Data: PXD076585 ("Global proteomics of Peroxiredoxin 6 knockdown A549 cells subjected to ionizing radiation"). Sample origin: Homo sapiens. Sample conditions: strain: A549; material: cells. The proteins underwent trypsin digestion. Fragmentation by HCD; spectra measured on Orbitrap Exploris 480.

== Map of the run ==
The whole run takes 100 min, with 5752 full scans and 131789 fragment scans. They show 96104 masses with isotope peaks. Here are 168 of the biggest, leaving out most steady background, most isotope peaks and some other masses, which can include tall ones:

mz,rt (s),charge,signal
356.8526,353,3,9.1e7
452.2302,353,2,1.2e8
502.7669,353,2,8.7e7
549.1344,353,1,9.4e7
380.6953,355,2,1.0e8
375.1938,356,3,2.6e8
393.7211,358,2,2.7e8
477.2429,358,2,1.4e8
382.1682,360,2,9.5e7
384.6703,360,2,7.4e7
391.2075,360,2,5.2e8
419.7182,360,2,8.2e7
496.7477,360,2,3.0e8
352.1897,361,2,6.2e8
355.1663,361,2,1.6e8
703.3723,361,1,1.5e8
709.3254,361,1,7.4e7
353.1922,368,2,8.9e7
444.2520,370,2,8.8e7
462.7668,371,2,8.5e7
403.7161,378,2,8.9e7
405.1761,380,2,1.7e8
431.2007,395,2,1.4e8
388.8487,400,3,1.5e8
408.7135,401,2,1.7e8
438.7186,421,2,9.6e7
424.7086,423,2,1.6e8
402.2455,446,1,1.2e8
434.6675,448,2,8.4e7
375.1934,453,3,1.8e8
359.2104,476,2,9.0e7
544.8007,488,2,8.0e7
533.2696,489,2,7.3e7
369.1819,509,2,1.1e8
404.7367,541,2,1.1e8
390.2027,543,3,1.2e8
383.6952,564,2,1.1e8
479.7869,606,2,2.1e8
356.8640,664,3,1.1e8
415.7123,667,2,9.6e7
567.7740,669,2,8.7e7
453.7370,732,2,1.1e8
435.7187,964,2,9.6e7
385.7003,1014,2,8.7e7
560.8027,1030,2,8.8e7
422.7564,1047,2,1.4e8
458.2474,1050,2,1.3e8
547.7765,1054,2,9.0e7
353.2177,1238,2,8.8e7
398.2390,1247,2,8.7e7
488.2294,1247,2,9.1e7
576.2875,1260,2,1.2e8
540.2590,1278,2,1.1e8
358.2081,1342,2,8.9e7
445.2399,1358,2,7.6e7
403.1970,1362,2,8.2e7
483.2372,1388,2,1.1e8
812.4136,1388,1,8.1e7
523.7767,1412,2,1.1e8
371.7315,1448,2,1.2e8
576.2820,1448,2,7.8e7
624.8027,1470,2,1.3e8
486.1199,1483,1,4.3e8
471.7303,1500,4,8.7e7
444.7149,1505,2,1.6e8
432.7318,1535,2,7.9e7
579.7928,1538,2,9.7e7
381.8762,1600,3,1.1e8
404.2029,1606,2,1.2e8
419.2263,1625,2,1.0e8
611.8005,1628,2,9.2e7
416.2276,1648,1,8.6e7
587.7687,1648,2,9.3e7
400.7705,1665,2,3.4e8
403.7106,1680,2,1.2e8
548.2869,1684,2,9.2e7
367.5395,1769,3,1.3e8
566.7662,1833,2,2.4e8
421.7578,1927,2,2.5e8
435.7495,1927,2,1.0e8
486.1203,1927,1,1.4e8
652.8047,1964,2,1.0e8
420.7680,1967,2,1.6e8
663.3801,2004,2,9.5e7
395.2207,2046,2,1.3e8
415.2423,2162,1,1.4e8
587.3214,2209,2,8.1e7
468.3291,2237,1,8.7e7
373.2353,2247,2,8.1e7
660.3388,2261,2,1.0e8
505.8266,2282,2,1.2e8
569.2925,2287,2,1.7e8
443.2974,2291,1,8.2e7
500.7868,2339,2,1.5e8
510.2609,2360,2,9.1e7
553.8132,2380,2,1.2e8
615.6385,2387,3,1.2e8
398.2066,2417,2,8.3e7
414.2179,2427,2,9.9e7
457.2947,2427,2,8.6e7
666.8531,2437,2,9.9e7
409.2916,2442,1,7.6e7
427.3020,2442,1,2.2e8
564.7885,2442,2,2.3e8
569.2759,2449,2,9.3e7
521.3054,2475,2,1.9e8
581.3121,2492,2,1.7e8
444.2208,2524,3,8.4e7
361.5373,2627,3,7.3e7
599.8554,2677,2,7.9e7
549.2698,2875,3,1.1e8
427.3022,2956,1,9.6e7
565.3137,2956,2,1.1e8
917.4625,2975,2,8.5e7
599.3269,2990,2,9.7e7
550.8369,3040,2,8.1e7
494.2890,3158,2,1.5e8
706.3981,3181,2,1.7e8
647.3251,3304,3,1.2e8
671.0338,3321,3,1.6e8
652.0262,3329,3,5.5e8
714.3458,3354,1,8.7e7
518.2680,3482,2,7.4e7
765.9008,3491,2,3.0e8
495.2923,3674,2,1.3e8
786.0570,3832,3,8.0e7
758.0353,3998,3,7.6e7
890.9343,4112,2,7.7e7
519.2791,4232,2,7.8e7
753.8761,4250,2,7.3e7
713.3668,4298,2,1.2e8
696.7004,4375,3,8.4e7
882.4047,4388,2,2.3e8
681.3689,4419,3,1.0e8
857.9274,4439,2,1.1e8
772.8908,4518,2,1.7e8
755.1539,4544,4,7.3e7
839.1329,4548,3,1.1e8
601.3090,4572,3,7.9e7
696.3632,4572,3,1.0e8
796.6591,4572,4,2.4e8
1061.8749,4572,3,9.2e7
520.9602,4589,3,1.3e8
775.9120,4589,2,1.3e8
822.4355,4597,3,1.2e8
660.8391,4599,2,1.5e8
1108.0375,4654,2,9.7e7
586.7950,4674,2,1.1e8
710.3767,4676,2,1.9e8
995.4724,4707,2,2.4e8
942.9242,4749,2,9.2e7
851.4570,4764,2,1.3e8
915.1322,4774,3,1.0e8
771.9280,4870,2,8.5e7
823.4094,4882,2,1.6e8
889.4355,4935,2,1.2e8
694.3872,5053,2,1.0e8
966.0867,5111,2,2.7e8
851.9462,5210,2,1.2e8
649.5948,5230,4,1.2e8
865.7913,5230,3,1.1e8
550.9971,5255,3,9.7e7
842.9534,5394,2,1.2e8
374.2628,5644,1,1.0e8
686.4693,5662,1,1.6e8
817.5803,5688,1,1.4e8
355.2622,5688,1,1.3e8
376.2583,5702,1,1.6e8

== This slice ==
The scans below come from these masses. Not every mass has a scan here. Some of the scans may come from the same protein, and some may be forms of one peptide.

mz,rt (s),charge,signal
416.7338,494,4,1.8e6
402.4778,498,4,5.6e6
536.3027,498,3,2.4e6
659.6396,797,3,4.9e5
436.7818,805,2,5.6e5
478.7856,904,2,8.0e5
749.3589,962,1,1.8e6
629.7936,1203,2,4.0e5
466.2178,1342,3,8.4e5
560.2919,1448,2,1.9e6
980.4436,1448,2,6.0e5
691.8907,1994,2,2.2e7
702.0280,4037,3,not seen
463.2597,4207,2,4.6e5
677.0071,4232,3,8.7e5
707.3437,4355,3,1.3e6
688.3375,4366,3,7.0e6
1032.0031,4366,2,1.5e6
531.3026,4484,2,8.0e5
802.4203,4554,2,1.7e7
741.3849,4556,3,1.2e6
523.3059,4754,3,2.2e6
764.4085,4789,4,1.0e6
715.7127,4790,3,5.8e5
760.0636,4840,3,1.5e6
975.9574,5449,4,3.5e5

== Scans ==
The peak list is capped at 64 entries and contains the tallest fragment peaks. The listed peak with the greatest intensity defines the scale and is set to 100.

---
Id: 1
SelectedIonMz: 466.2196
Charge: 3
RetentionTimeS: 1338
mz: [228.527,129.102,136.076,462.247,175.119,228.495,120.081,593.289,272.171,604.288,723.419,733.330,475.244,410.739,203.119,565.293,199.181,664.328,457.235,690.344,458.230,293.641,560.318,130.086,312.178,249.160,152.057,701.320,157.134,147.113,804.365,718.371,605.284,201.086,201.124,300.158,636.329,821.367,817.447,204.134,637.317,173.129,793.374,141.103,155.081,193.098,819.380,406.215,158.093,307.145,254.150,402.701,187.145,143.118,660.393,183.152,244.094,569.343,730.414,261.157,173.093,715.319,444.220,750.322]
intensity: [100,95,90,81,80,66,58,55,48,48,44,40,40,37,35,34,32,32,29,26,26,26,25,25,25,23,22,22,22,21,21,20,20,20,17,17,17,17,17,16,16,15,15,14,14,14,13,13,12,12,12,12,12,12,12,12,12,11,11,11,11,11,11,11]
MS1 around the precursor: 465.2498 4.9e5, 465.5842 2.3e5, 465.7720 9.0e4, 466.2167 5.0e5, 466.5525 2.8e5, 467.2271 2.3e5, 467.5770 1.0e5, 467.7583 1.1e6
Ion assignments:
y1: 175.119
y2: 312.178
y3: 475.244
y4: 604.288
y5: 733.330
y6: 804.365
b3²⁺: 203.119
b4: 462.247
b5: 593.289
b6: 664.328
b7: 793.374
y1-NH3: 158.093
y3-H2O: 457.235
y4-H2O²⁺: 293.641
y5-H2O: 715.319
a5: 565.293
a6: 636.329
imm F: 120.081
imm Y: 136.076
Matches:
1. RTFGMAEEYHR, 99%

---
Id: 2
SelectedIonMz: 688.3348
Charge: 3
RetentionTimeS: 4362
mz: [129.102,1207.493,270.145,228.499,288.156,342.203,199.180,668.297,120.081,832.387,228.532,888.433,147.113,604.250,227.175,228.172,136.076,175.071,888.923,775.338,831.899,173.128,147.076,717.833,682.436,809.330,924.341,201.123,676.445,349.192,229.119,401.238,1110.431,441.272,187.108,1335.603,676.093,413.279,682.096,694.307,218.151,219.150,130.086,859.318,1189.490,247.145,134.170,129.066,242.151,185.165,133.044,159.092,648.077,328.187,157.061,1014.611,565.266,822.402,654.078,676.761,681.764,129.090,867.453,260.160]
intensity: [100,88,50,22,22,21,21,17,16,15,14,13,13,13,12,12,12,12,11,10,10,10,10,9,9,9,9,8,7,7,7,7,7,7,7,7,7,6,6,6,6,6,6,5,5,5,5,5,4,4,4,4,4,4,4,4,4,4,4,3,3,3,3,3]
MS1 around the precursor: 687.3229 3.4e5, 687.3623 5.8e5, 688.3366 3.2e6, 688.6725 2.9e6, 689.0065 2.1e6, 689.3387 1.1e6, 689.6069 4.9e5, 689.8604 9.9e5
Ion assignments:
y1: 147.113
y2: 218.151
y3: 349.192
y5: 565.266
y6: 694.307
y7: 809.330
y9: 1110.431
y10: 1207.493
y10²⁺: 604.250
y11: 1335.603
y11²⁺: 668.297
y12²⁺: 717.833
y13²⁺: 775.338
y14²⁺: 831.899
y15²⁺: 888.433
b2: 175.071
b3: 288.156
b4: 401.238
y1-H2O: 129.102
y1-NH3: 130.086
y2-NH3: 201.123
y10-H2O: 1189.490
b2-H2O: 157.061
b3-H2O: 270.145
a2: 147.076
a3: 260.160
internal-IL-CO: 199.180
internal-IL: 227.175
internal-VK: 228.172
internal-LD: 229.119
internal-LDV: 328.187
internal-LLD: 342.203
internal-LLDV: 441.272
imm W: 159.092
Matches:
1. SSILLDVKPWDDETDMAK, 99%

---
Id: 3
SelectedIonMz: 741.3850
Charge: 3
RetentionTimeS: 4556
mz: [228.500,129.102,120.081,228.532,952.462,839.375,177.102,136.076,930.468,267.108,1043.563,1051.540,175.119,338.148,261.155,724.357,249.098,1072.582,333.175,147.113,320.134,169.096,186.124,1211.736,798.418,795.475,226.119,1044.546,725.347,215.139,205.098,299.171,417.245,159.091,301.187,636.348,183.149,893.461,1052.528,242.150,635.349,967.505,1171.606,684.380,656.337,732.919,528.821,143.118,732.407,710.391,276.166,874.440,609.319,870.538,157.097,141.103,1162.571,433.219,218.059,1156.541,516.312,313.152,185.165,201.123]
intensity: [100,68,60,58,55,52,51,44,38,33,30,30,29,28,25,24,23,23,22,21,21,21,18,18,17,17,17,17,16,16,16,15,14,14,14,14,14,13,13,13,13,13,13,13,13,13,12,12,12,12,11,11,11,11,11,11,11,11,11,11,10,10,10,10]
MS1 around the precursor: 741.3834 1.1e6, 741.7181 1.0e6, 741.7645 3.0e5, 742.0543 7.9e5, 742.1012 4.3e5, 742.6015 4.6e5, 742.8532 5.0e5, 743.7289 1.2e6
Ion assignments:
y1: 147.113
y3: 333.175
y5: 609.319
y6: 724.357
y7: 839.375
y8: 952.462
y9: 1051.540
b2: 205.098
b10: 930.468
b11: 1043.563
b12: 1171.606
y1-H2O: 129.102
y10-NH3: 1162.571
b16-H2O²⁺: 798.418
a2: 177.102
internal-PAG: 226.119
internal-AGL: 242.150
internal-GLQ: 299.171
internal-SPAG: 313.152
imm F: 120.081
imm Y: 136.076
Matches:
1. GFGDLKSPAGLQVLN[Deamidated]DYLADK, 98%

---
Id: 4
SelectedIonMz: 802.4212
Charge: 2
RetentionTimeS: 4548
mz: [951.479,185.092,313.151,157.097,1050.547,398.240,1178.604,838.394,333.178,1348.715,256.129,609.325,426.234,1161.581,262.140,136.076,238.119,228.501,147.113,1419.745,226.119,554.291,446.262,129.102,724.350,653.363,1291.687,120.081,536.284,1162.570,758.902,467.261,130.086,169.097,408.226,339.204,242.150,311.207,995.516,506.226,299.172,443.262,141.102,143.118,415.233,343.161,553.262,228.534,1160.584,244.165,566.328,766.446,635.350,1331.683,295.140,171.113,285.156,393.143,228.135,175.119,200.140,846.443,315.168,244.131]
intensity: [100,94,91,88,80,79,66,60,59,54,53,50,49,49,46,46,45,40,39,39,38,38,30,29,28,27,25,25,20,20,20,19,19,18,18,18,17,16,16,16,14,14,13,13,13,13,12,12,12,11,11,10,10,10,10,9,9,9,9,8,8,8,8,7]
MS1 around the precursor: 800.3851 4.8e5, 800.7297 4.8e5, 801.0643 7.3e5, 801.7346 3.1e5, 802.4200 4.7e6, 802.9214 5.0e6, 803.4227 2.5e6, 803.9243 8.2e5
Compared with scan 3, the neutral mass is about 618.31 Da lighter. Recurring here: that scan's y1, y3, y5 and y6.
Ion assignments:
y1: 147.113
y2: 262.140
y3: 333.178
y4: 446.262
y5: 609.325
y6: 724.350
y7: 838.394
y8: 951.479
y9: 1050.547
y10: 1178.604
y11: 1291.687
y12: 1348.715
y13: 1419.745
y14²⁺: 758.902
b2: 185.092
b3: 256.129
b4: 313.151
b5: 426.234
b6: 554.291
b7: 653.363
b8: 766.446
b10: 995.516
y1-H2O: 129.102
y1-NH3: 130.086
y2-H2O: 244.131
y3-H2O: 315.168
y10-NH3: 1161.581
y12-NH3: 1331.683
b3-H2O: 238.119
b4-H2O: 295.140
b5-H2O: 408.226
b6-H2O: 536.284
b7-H2O: 635.350
a2: 157.097
a3: 228.135
a4: 285.156
a5: 398.240
internal-PA-CO: 141.102
internal-GL-CO: 143.118
internal-PA: 169.097
internal-GL: 171.113
internal-PAG: 226.119
internal-LQ: 242.150
internal-GLQ: 299.172
internal-PAGL: 339.204
internal-LND: 343.161
internal-NDY: 393.143
internal-PAGLQ: 467.261
internal-LNDY: 506.226
internal-PAGLQV: 566.328
imm Y: 136.076
Matches:
1. SPAGLQVLNDYLADK, 99%

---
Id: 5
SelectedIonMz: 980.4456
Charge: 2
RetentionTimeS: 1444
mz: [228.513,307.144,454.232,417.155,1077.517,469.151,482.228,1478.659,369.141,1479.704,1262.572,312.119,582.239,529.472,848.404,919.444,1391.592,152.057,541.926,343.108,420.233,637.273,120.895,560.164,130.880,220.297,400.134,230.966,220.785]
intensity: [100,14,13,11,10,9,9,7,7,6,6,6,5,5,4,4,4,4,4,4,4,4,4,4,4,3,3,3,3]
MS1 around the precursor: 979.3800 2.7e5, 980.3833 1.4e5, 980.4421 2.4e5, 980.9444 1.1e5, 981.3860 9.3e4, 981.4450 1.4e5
Ion assignments:
y7: 848.404
y8: 919.444
y10: 1077.517
y12: 1262.572
y14: 1478.659
b3: 312.119
b4: 369.141
b5: 482.228
a5: 454.232
Matches:
1. [Gln->pyro-Glu]-QEAGISEGQGTAGEEEEKK, 90%

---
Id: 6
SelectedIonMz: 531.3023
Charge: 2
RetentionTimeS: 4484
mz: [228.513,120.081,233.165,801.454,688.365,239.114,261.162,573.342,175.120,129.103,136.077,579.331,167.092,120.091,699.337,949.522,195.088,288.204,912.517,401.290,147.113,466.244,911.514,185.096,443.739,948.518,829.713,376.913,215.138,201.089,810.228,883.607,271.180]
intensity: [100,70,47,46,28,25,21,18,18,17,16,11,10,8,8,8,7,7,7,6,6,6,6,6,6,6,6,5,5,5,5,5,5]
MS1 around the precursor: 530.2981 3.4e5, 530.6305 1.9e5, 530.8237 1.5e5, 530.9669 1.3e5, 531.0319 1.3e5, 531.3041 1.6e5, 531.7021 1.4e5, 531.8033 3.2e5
Ion assignments:
y1: 175.120
y2: 288.204
y3: 401.290
y5: 573.342
y6: 688.365
y7: 801.454
y8: 948.518
b2: 261.162
y2-NH3: 271.180
y8-NH3²⁺: 466.244
a2: 233.165
imm F: 120.081
Matches:
1. LFLDGDILR, 99%

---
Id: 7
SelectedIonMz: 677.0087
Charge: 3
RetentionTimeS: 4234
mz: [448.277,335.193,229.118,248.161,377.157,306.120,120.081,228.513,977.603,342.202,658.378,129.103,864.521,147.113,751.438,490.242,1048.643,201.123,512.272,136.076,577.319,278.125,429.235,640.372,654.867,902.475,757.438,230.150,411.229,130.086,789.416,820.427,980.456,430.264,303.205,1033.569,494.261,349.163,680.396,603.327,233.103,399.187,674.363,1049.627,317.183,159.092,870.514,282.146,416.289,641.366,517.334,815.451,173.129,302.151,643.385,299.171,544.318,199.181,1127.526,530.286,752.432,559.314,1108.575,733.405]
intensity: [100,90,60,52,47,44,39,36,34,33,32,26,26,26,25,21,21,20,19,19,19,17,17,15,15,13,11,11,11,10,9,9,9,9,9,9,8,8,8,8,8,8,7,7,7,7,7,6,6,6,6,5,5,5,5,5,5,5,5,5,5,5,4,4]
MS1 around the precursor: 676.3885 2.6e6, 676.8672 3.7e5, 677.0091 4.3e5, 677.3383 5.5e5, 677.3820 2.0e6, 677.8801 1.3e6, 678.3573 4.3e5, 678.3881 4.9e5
Ion assignments:
y1: 147.113
y5: 733.405
y6: 820.427
y7: 980.456
y8: 1127.526
b7: 789.416
b8: 902.475
y1-H2O: 129.103
y1-NH3: 130.086
imm F: 120.081
Matches:
1. RPPSGFFLFC[Carbamidomethyl]SE[Carbamidomethyl]FRPK, 35%
2. something unlisted, 65%

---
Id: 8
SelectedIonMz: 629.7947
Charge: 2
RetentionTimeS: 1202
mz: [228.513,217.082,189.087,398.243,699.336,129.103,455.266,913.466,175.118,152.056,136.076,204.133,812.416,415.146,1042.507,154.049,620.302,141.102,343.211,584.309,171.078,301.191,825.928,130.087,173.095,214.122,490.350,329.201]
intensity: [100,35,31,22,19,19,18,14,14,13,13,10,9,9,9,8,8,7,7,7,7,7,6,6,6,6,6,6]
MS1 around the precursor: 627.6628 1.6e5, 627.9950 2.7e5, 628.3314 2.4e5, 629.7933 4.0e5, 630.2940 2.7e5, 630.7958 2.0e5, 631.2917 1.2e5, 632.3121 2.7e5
Ion assignments: none made
Matches: no confident match

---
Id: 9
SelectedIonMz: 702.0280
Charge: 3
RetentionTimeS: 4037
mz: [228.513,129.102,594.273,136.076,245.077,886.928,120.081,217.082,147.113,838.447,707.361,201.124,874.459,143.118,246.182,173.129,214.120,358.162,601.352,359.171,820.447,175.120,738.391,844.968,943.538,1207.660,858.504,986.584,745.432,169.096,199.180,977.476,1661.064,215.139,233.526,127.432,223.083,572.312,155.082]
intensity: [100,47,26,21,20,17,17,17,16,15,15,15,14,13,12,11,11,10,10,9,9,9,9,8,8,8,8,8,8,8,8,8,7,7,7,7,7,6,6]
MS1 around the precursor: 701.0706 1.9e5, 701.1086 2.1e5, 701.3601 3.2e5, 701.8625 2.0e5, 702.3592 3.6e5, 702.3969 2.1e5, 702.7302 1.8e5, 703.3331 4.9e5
Ion assignments:
y1: 147.113
y2: 246.182
y8: 977.476
y12²⁺: 738.391
y14²⁺: 838.447
b2: 245.077
b3: 358.162
y1-H2O: 129.102
a2: 217.082
Matches:
1. DELASLKEQLEEKESEVK, 90%

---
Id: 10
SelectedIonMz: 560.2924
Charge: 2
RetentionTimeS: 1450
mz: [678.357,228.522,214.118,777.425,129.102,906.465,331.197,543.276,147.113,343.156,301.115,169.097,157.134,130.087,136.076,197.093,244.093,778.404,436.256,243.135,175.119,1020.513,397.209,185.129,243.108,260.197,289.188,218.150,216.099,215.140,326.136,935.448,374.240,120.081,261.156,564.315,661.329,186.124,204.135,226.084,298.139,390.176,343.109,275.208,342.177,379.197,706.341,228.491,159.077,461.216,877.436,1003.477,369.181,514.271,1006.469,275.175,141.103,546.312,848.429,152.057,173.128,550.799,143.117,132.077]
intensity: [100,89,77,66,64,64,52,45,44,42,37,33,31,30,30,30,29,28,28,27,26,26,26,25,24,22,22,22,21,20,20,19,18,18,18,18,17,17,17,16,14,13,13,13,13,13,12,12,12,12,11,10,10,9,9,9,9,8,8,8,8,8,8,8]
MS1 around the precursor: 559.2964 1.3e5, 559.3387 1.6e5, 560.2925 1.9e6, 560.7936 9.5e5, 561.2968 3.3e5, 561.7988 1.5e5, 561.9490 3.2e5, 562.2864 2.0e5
Ion assignments:
y1: 147.113
y2: 218.150
y3: 289.188
y4: 436.256
y5: 564.315
y6: 678.357
y7: 777.425
y8: 906.465
y9: 1020.513
b2: 214.118
y1-H2O: 129.102
y1-NH3: 130.087
y6-NH3: 661.329
y9-NH3: 1003.477
b2-NH3: 197.093
b3-NH3: 326.136
a2: 186.124
internal-NE-CO: 216.099
internal-NE-H2O: 226.084
internal-NQ: 243.108
internal-NE: 244.093
internal-VNQ: 342.177
internal-NQF: 390.176
internal-NQFA: 461.216
imm F: 120.081
Matches:
1. VNEVNQFAAK, 99%
Another precursor seems to contribute: LASAAYPDPSK, 2+, precursor 560.28. Ions: b2 185.129, y3 331.197, y5 543.276, y6 706.341, y9 935.448

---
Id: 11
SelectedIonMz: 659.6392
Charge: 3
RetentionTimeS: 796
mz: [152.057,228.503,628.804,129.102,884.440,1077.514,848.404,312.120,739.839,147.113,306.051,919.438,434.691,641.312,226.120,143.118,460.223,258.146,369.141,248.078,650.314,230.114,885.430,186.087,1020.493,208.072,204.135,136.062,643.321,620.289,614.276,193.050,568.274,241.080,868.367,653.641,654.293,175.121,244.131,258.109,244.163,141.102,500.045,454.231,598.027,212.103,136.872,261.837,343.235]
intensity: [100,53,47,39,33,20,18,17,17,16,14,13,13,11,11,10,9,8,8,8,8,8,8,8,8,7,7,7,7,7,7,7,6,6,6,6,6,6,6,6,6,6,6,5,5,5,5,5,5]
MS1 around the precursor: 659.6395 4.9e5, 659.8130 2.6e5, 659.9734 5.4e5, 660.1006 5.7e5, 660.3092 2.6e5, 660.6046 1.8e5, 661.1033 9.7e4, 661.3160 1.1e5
Against scan 5, the neutral mass is about 17.02 Da heavier. Shared peaks include scan 5's y7, y8 and y10.
Ion assignments:
y1: 147.113
y7: 848.404
y8: 919.438
y8²⁺: 460.223
y9: 1020.493
y10: 1077.514
y14²⁺: 739.839
b2: 258.109
y1-H2O: 129.102
y4-H2O²⁺: 258.146
b2-NH3: 241.080
b3-NH3: 312.120
b4-NH3: 369.141
b6-H2O: 568.274
a2: 230.114
precursor-H2O³⁺: 653.641
Matches:
1. QEAGISEGQGTAGEEEEKK, 90%

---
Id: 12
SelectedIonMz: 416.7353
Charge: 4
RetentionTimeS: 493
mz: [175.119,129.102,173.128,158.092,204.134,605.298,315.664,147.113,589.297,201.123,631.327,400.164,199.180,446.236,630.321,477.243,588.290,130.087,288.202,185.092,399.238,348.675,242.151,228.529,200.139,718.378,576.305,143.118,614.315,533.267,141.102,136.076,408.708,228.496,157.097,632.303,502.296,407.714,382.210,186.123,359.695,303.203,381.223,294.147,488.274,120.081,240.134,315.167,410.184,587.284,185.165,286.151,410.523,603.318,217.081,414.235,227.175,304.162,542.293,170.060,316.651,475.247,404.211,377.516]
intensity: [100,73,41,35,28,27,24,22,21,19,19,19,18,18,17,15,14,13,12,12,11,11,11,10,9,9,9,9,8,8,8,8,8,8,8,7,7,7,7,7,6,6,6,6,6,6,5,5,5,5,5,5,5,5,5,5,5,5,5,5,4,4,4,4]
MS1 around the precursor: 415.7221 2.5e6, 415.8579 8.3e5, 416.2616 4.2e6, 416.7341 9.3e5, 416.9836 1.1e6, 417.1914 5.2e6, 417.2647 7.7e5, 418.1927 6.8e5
Ion assignments:
y1: 147.113
y2: 204.134
y4: 404.211
y5: 475.247
y6: 576.305
b2: 315.167
b3: 414.235
b5: 542.293
b9²⁺: 488.274
y1-H2O: 129.102
y1-NH3: 130.087
y2-H2O: 186.123
Matches:
1. K[Carbamidomethyl]EVAGAKPHITAAEGK, 10%
2. KE[Carbamidomethyl]VAGAKPHITAAEGK, 10%
3. [Carbamidomethyl]-KEVAGAKPHITAAEGK, 10%
4. something unlisted, 70%
Same sequence; the site is what is uncertain.

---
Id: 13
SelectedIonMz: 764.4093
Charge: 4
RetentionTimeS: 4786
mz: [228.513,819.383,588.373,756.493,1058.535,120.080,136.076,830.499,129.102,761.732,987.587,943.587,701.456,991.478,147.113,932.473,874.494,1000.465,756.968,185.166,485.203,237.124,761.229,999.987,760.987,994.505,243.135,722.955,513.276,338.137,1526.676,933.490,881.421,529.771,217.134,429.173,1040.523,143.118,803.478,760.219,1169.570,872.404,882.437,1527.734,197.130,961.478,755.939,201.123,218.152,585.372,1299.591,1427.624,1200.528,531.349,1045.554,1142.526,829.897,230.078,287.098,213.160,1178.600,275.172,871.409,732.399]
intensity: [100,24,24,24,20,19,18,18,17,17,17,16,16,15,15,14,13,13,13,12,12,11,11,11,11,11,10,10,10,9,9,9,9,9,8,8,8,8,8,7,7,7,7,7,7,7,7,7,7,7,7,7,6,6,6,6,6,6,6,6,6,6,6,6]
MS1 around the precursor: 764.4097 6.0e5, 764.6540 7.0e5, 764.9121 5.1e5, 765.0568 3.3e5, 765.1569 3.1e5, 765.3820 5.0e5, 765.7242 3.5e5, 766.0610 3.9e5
Ion assignments:
y1: 147.113
y2: 218.152
y5: 531.349
y6: 588.373
y7: 701.456
y8: 830.499
y9: 943.587
b4: 513.276
b10: 1200.528
b11: 1299.591
b12: 1427.624
b17²⁺: 999.987
y1-H2O: 129.102
y2-NH3: 201.123
y14-H2O²⁺: 755.939
b14-NH3²⁺: 819.383
b17-NH3²⁺: 991.478
Matches:
1. RDIQENDEEAVQVKEQSILELGSLLAK, 90%

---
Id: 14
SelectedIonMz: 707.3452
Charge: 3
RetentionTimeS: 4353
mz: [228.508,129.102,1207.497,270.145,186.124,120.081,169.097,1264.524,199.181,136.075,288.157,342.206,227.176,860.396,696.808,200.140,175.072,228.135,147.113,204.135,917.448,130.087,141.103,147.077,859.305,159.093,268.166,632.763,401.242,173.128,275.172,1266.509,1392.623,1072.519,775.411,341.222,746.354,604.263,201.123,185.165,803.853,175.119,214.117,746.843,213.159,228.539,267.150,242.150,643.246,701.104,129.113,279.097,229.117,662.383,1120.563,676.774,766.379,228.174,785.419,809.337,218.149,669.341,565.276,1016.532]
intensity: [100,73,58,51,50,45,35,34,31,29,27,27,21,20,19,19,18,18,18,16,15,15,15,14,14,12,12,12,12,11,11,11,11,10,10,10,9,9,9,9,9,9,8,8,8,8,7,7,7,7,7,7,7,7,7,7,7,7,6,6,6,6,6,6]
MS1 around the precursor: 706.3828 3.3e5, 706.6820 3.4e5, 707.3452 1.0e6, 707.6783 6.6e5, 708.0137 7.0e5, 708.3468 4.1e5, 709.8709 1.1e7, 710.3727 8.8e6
Ion assignments:
y1: 147.113
y2: 218.149
y5: 565.276
y7: 809.337
y10: 1207.497
y11: 1392.623
y11²⁺: 696.808
y12²⁺: 746.354
y13²⁺: 803.853
y14²⁺: 860.396
b2: 175.072
b3: 288.157
b4: 401.242
y1-H2O: 129.102
y1-NH3: 130.087
y2-H2O: 200.140
y2-NH3: 201.123
b3-H2O: 270.145
a2: 147.077
internal-LLD: 342.206
imm W: 159.093
Matches:
1. SSILLDVK[Carbamidomethyl]PWDDETDMAK, 45%
2. SSILLDVKPWD[Carbamidomethyl]DETDMAK, 25%
3. something unlisted, 30%
Same sequence; the site is what is uncertain.

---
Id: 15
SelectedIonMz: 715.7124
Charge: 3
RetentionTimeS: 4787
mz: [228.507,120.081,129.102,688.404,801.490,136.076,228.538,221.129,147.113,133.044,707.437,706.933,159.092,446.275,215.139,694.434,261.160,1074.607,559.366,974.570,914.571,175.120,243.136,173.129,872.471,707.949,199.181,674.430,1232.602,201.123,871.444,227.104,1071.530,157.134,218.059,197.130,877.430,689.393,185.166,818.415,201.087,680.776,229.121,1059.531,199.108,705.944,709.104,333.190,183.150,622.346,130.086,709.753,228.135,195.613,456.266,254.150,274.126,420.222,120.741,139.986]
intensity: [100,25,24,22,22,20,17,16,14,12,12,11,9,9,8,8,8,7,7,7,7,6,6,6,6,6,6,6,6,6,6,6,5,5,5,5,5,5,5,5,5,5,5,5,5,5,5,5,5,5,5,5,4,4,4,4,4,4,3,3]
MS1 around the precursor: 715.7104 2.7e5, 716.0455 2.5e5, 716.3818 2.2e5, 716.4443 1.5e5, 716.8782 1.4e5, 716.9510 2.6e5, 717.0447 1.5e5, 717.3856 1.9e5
Ion assignments:
y1: 175.120
y3: 333.190
y4: 446.275
y5: 559.366
y6: 688.404
y7: 801.490
y8: 914.571
y9: 1074.607
b2: 201.087
b9: 871.444
b11: 1071.530
imm C(cam): 133.044
Matches:
1. EAIKGVGTDEAC[Carbamidomethyl]LIEILASR, 99%

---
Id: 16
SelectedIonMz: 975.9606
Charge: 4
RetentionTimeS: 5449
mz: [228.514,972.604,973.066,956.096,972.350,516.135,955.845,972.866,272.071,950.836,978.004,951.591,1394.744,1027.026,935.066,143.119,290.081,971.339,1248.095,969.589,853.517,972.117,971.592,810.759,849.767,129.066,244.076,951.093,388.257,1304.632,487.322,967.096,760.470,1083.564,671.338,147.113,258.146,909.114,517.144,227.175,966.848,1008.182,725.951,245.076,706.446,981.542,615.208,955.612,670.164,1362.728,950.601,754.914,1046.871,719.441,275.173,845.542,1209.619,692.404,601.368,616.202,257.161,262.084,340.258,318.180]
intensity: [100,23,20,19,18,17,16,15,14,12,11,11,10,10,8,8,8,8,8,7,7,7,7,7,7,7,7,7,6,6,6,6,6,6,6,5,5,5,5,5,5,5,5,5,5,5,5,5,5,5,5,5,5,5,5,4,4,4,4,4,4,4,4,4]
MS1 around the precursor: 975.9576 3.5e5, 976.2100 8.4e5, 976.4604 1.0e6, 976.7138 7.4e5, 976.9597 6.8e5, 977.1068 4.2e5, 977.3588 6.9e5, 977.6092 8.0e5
Ion assignments:
y1: 147.113
y2: 275.173
y3: 388.257
y4: 487.322
y8: 981.542
y12: 1394.744
y18²⁺: 1027.026
y19²⁺: 1083.564
y26³⁺: 1008.182
b2: 290.081
y2-H2O: 257.161
y2-NH3: 258.146
b2-H2O: 272.071
b4-H2O: 516.135
b5-H2O: 615.208
a2: 262.084
Matches:
1. EC[Carbamidomethyl]EDVMDWINDKEAIVTSEELGQDLEHVEVLQK, 90%

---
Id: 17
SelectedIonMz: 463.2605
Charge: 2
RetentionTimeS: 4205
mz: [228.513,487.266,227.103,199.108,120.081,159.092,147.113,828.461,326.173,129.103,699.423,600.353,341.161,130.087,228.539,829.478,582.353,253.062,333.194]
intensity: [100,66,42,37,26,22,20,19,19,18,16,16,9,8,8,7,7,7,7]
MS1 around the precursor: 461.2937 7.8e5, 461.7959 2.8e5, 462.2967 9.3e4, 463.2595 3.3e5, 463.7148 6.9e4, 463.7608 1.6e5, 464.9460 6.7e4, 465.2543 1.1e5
Ion assignments:
y1: 147.113
y2: 333.194
y4: 487.266
y5: 600.353
y6: 699.423
y7: 828.461
b2: 227.103
b3: 326.173
y1-H2O: 129.103
y1-NH3: 130.087
a2: 199.108
internal-PGW: 341.161
imm W: 159.092
Matches:
1. PEVLPGWK, 99%

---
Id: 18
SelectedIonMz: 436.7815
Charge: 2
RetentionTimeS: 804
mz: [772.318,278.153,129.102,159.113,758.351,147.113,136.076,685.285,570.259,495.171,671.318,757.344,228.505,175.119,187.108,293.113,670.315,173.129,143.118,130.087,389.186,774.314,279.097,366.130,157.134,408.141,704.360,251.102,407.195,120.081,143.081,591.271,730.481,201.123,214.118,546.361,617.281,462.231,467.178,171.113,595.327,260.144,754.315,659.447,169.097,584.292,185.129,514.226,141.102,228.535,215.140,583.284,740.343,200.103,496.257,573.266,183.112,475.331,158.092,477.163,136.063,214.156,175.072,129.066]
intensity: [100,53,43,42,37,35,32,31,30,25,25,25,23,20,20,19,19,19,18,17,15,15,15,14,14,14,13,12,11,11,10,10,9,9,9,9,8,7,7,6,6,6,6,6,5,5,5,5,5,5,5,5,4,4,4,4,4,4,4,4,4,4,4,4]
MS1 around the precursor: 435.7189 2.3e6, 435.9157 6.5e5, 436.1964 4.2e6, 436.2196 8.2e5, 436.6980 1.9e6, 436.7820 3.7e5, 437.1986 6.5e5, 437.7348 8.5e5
Ion assignments:
y1: 147.113
y5: 546.361
y6: 659.447
y7: 730.481
b2: 143.081
b3: 214.118
y1-H2O: 129.102
y1-NH3: 130.087
Matches:
1. AAALASLKK, 90%
Another precursor seems to contribute: VSDYEMK, 2+, precursor 436.20. Ions: b2 187.108, y2 278.153, y3 407.195, y4 570.259, y5 685.285, y6 772.318

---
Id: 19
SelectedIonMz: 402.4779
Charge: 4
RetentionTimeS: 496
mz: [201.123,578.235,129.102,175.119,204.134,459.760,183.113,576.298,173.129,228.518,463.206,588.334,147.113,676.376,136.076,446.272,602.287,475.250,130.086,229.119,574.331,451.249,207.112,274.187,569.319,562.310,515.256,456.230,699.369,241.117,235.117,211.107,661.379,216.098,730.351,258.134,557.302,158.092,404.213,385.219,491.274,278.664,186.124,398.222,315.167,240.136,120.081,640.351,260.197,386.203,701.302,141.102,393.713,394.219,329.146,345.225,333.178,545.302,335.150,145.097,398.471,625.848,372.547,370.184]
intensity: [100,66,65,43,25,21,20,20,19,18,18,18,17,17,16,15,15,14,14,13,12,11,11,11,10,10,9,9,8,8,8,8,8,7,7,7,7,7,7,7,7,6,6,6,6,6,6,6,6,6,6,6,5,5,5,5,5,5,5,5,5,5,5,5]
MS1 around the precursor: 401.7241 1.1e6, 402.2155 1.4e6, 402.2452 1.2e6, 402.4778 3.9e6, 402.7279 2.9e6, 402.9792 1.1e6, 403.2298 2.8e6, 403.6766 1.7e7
Ion assignments:
y1: 147.113
y2: 204.134
y3: 333.178
y4: 404.213
y5: 475.250
y6: 576.298
y13²⁺: 625.848
b9²⁺: 459.760
y1-H2O: 129.102
y1-NH3: 130.086
y2-H2O: 186.124
y3-H2O: 315.167
y4-H2O: 386.203
b2-H2O: 240.136
b2-NH3: 241.117
b9-NH3²⁺: 451.249
precursor-NH3⁴⁺: 398.222
precursor-NH3⁴⁺+i: 398.471
Matches:
1. KEVAGAKPHITAAEGK, 99%

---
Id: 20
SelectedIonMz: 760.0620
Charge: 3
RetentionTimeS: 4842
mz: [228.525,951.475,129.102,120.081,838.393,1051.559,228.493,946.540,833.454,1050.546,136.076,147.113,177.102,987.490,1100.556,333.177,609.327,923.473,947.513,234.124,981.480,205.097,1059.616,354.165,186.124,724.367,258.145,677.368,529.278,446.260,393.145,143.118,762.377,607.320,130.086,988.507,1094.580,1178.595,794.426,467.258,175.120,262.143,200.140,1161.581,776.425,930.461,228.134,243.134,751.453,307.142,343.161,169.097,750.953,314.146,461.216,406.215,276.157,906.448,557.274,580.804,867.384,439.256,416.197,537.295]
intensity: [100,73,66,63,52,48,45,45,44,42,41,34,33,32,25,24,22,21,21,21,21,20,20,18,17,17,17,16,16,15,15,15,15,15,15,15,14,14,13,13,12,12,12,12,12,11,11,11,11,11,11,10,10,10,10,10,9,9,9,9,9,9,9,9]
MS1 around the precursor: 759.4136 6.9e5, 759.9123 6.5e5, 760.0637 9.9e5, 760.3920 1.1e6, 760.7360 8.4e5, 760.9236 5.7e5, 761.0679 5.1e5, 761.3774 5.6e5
Ion assignments:
y1: 147.113
y2: 262.143
y3: 333.177
y4: 446.260
y5: 609.327
y7: 838.393
y8: 951.475
y9: 1050.546
y10: 1178.595
b2: 205.097
b7: 762.377
b9: 930.461
b10: 987.490
y1-H2O: 129.102
y1-NH3: 130.086
y6-NH3²⁺: 354.165
y10-NH3: 1161.581
y10-H2O²⁺: 580.804
a2: 177.102
a3: 234.124
internal-PA: 169.097
internal-QV-CO: 200.140
internal-QV: 228.134
internal-LND: 343.161
internal-PAGLQ: 467.258
imm F: 120.081
imm Y: 136.076
y9+i: 1051.559
Matches:
1. GFGDLK[Carbamidomethyl]SPAGLQVLNDYLADK, 50%
2. GFGD[Carbamidomethyl]LKSPAGLQVLNDYLADK, 20%
3. something unlisted, 30%
Same sequence; the site is what is uncertain.

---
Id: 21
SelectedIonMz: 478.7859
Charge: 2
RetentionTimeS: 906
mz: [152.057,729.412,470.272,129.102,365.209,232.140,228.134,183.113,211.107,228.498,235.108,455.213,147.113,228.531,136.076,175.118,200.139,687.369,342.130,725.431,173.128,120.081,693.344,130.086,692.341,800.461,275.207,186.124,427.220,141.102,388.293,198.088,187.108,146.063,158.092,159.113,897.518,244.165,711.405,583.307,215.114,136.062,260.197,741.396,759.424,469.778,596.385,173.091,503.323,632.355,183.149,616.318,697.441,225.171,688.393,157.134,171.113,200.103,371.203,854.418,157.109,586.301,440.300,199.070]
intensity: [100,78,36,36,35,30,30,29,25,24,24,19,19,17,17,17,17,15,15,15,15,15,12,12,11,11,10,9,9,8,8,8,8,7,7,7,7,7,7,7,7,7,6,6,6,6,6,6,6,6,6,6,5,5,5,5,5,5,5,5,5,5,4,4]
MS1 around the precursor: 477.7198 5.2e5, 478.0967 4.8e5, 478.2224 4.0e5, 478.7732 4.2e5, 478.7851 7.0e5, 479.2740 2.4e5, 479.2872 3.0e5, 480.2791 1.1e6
Ion assignments:
y1: 175.118
y2: 232.140
y7: 687.369
y8: 800.461
b4: 440.300
b6: 596.385
b7: 725.431
y1-H2O: 157.109
y1-NH3: 158.092
y2-NH3: 215.114
precursor-H2O²⁺: 469.778
precursor-NH3²⁺: 470.272
Matches:
1. RIAVVGEGR, 99%

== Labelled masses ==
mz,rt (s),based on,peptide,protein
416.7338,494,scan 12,K[Carbamidomethyl]EVAGAKPHITAAEGK (only a guess),"IMMT, if the peptide is right"
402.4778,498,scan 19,KEVAGAKPHITAAEGK,IMMT
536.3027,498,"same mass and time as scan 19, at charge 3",KEVAGAKPHITAAEGK,IMMT
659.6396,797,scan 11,QEAGISEGQGTAGEEEEKK,DENR
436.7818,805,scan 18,AAALASLKK,SPTLC1
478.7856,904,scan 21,RIAVVGEGR,WDR1
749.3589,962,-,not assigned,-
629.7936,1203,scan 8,not assigned,-
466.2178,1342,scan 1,RTFGMAEEYHR,NUP93
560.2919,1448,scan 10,VNEVNQFAAK,SPTAN1
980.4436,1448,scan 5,[Gln->pyro-Glu]-QEAGISEGQGTAGEEEEKK,DENR
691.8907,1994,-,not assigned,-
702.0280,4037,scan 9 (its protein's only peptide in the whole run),DELASLKEQLEEKESEVK,PPFIBP1 (rests on one peptide)
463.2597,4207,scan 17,PEVLPGWK,IMMT
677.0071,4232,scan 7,RPPSGFFLFC[Carbamidomethyl]SE[Carbamidomethyl]FRPK (only a guess),"HMGB3, if the peptide is right"
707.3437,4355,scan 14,SSILLDVK[Carbamidomethyl]PWDDETDMAK (only a guess),"EEF1B2, if the peptide is right"
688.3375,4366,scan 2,SSILLDVKPWDDETDMAK,EEF1B2
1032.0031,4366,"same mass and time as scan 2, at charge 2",SSILLDVKPWDDETDMAK,EEF1B2
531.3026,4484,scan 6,LFLDGDILR,NLRP2 (or a close relative)
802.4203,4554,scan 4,SPAGLQVLNDYLADK,EEF1B2
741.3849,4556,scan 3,GFGDLKSPAGLQVLN[Deamidated]DYLADK,EEF1B2
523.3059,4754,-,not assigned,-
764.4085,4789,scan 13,RDIQENDEEAVQVKEQSILELGSLLAK,PSMD11
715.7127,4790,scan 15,EAIKGVGTDEAC[Carbamidomethyl]LIEILASR,ANXA11
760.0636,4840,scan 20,GFGDLK[Carbamidomethyl]SPAGLQVLNDYLADK (only a guess),"EEF1B2, if the peptide is right"
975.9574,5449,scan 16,EC[Carbamidomethyl]EDVMDWINDKEAIVTSEELGQDLEHVEVLQK,SPTAN1

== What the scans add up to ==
- Scans 2, 3 and 4: 3 peptides of Elongation factor 1-beta (EEF1B2, P24534). These scans cover residues 2-22 and 140-157 of its 225 residues. Scans 14 and 20 may belong here too.
- Scans 10 and 16: 2 peptides of Spectrin alpha chain, non-erythrocytic 1 (SPTAN1, Q13813). These scans cover residues 157-189 and 205-214 of its 2472 residues.
- Scans 17 and 19: 2 peptides of MICOS complex subunit MIC60 (IMMT, Q16891). These scans cover residues 315-330 and 378-385 of its 758 residues. Scan 12 may belong here too.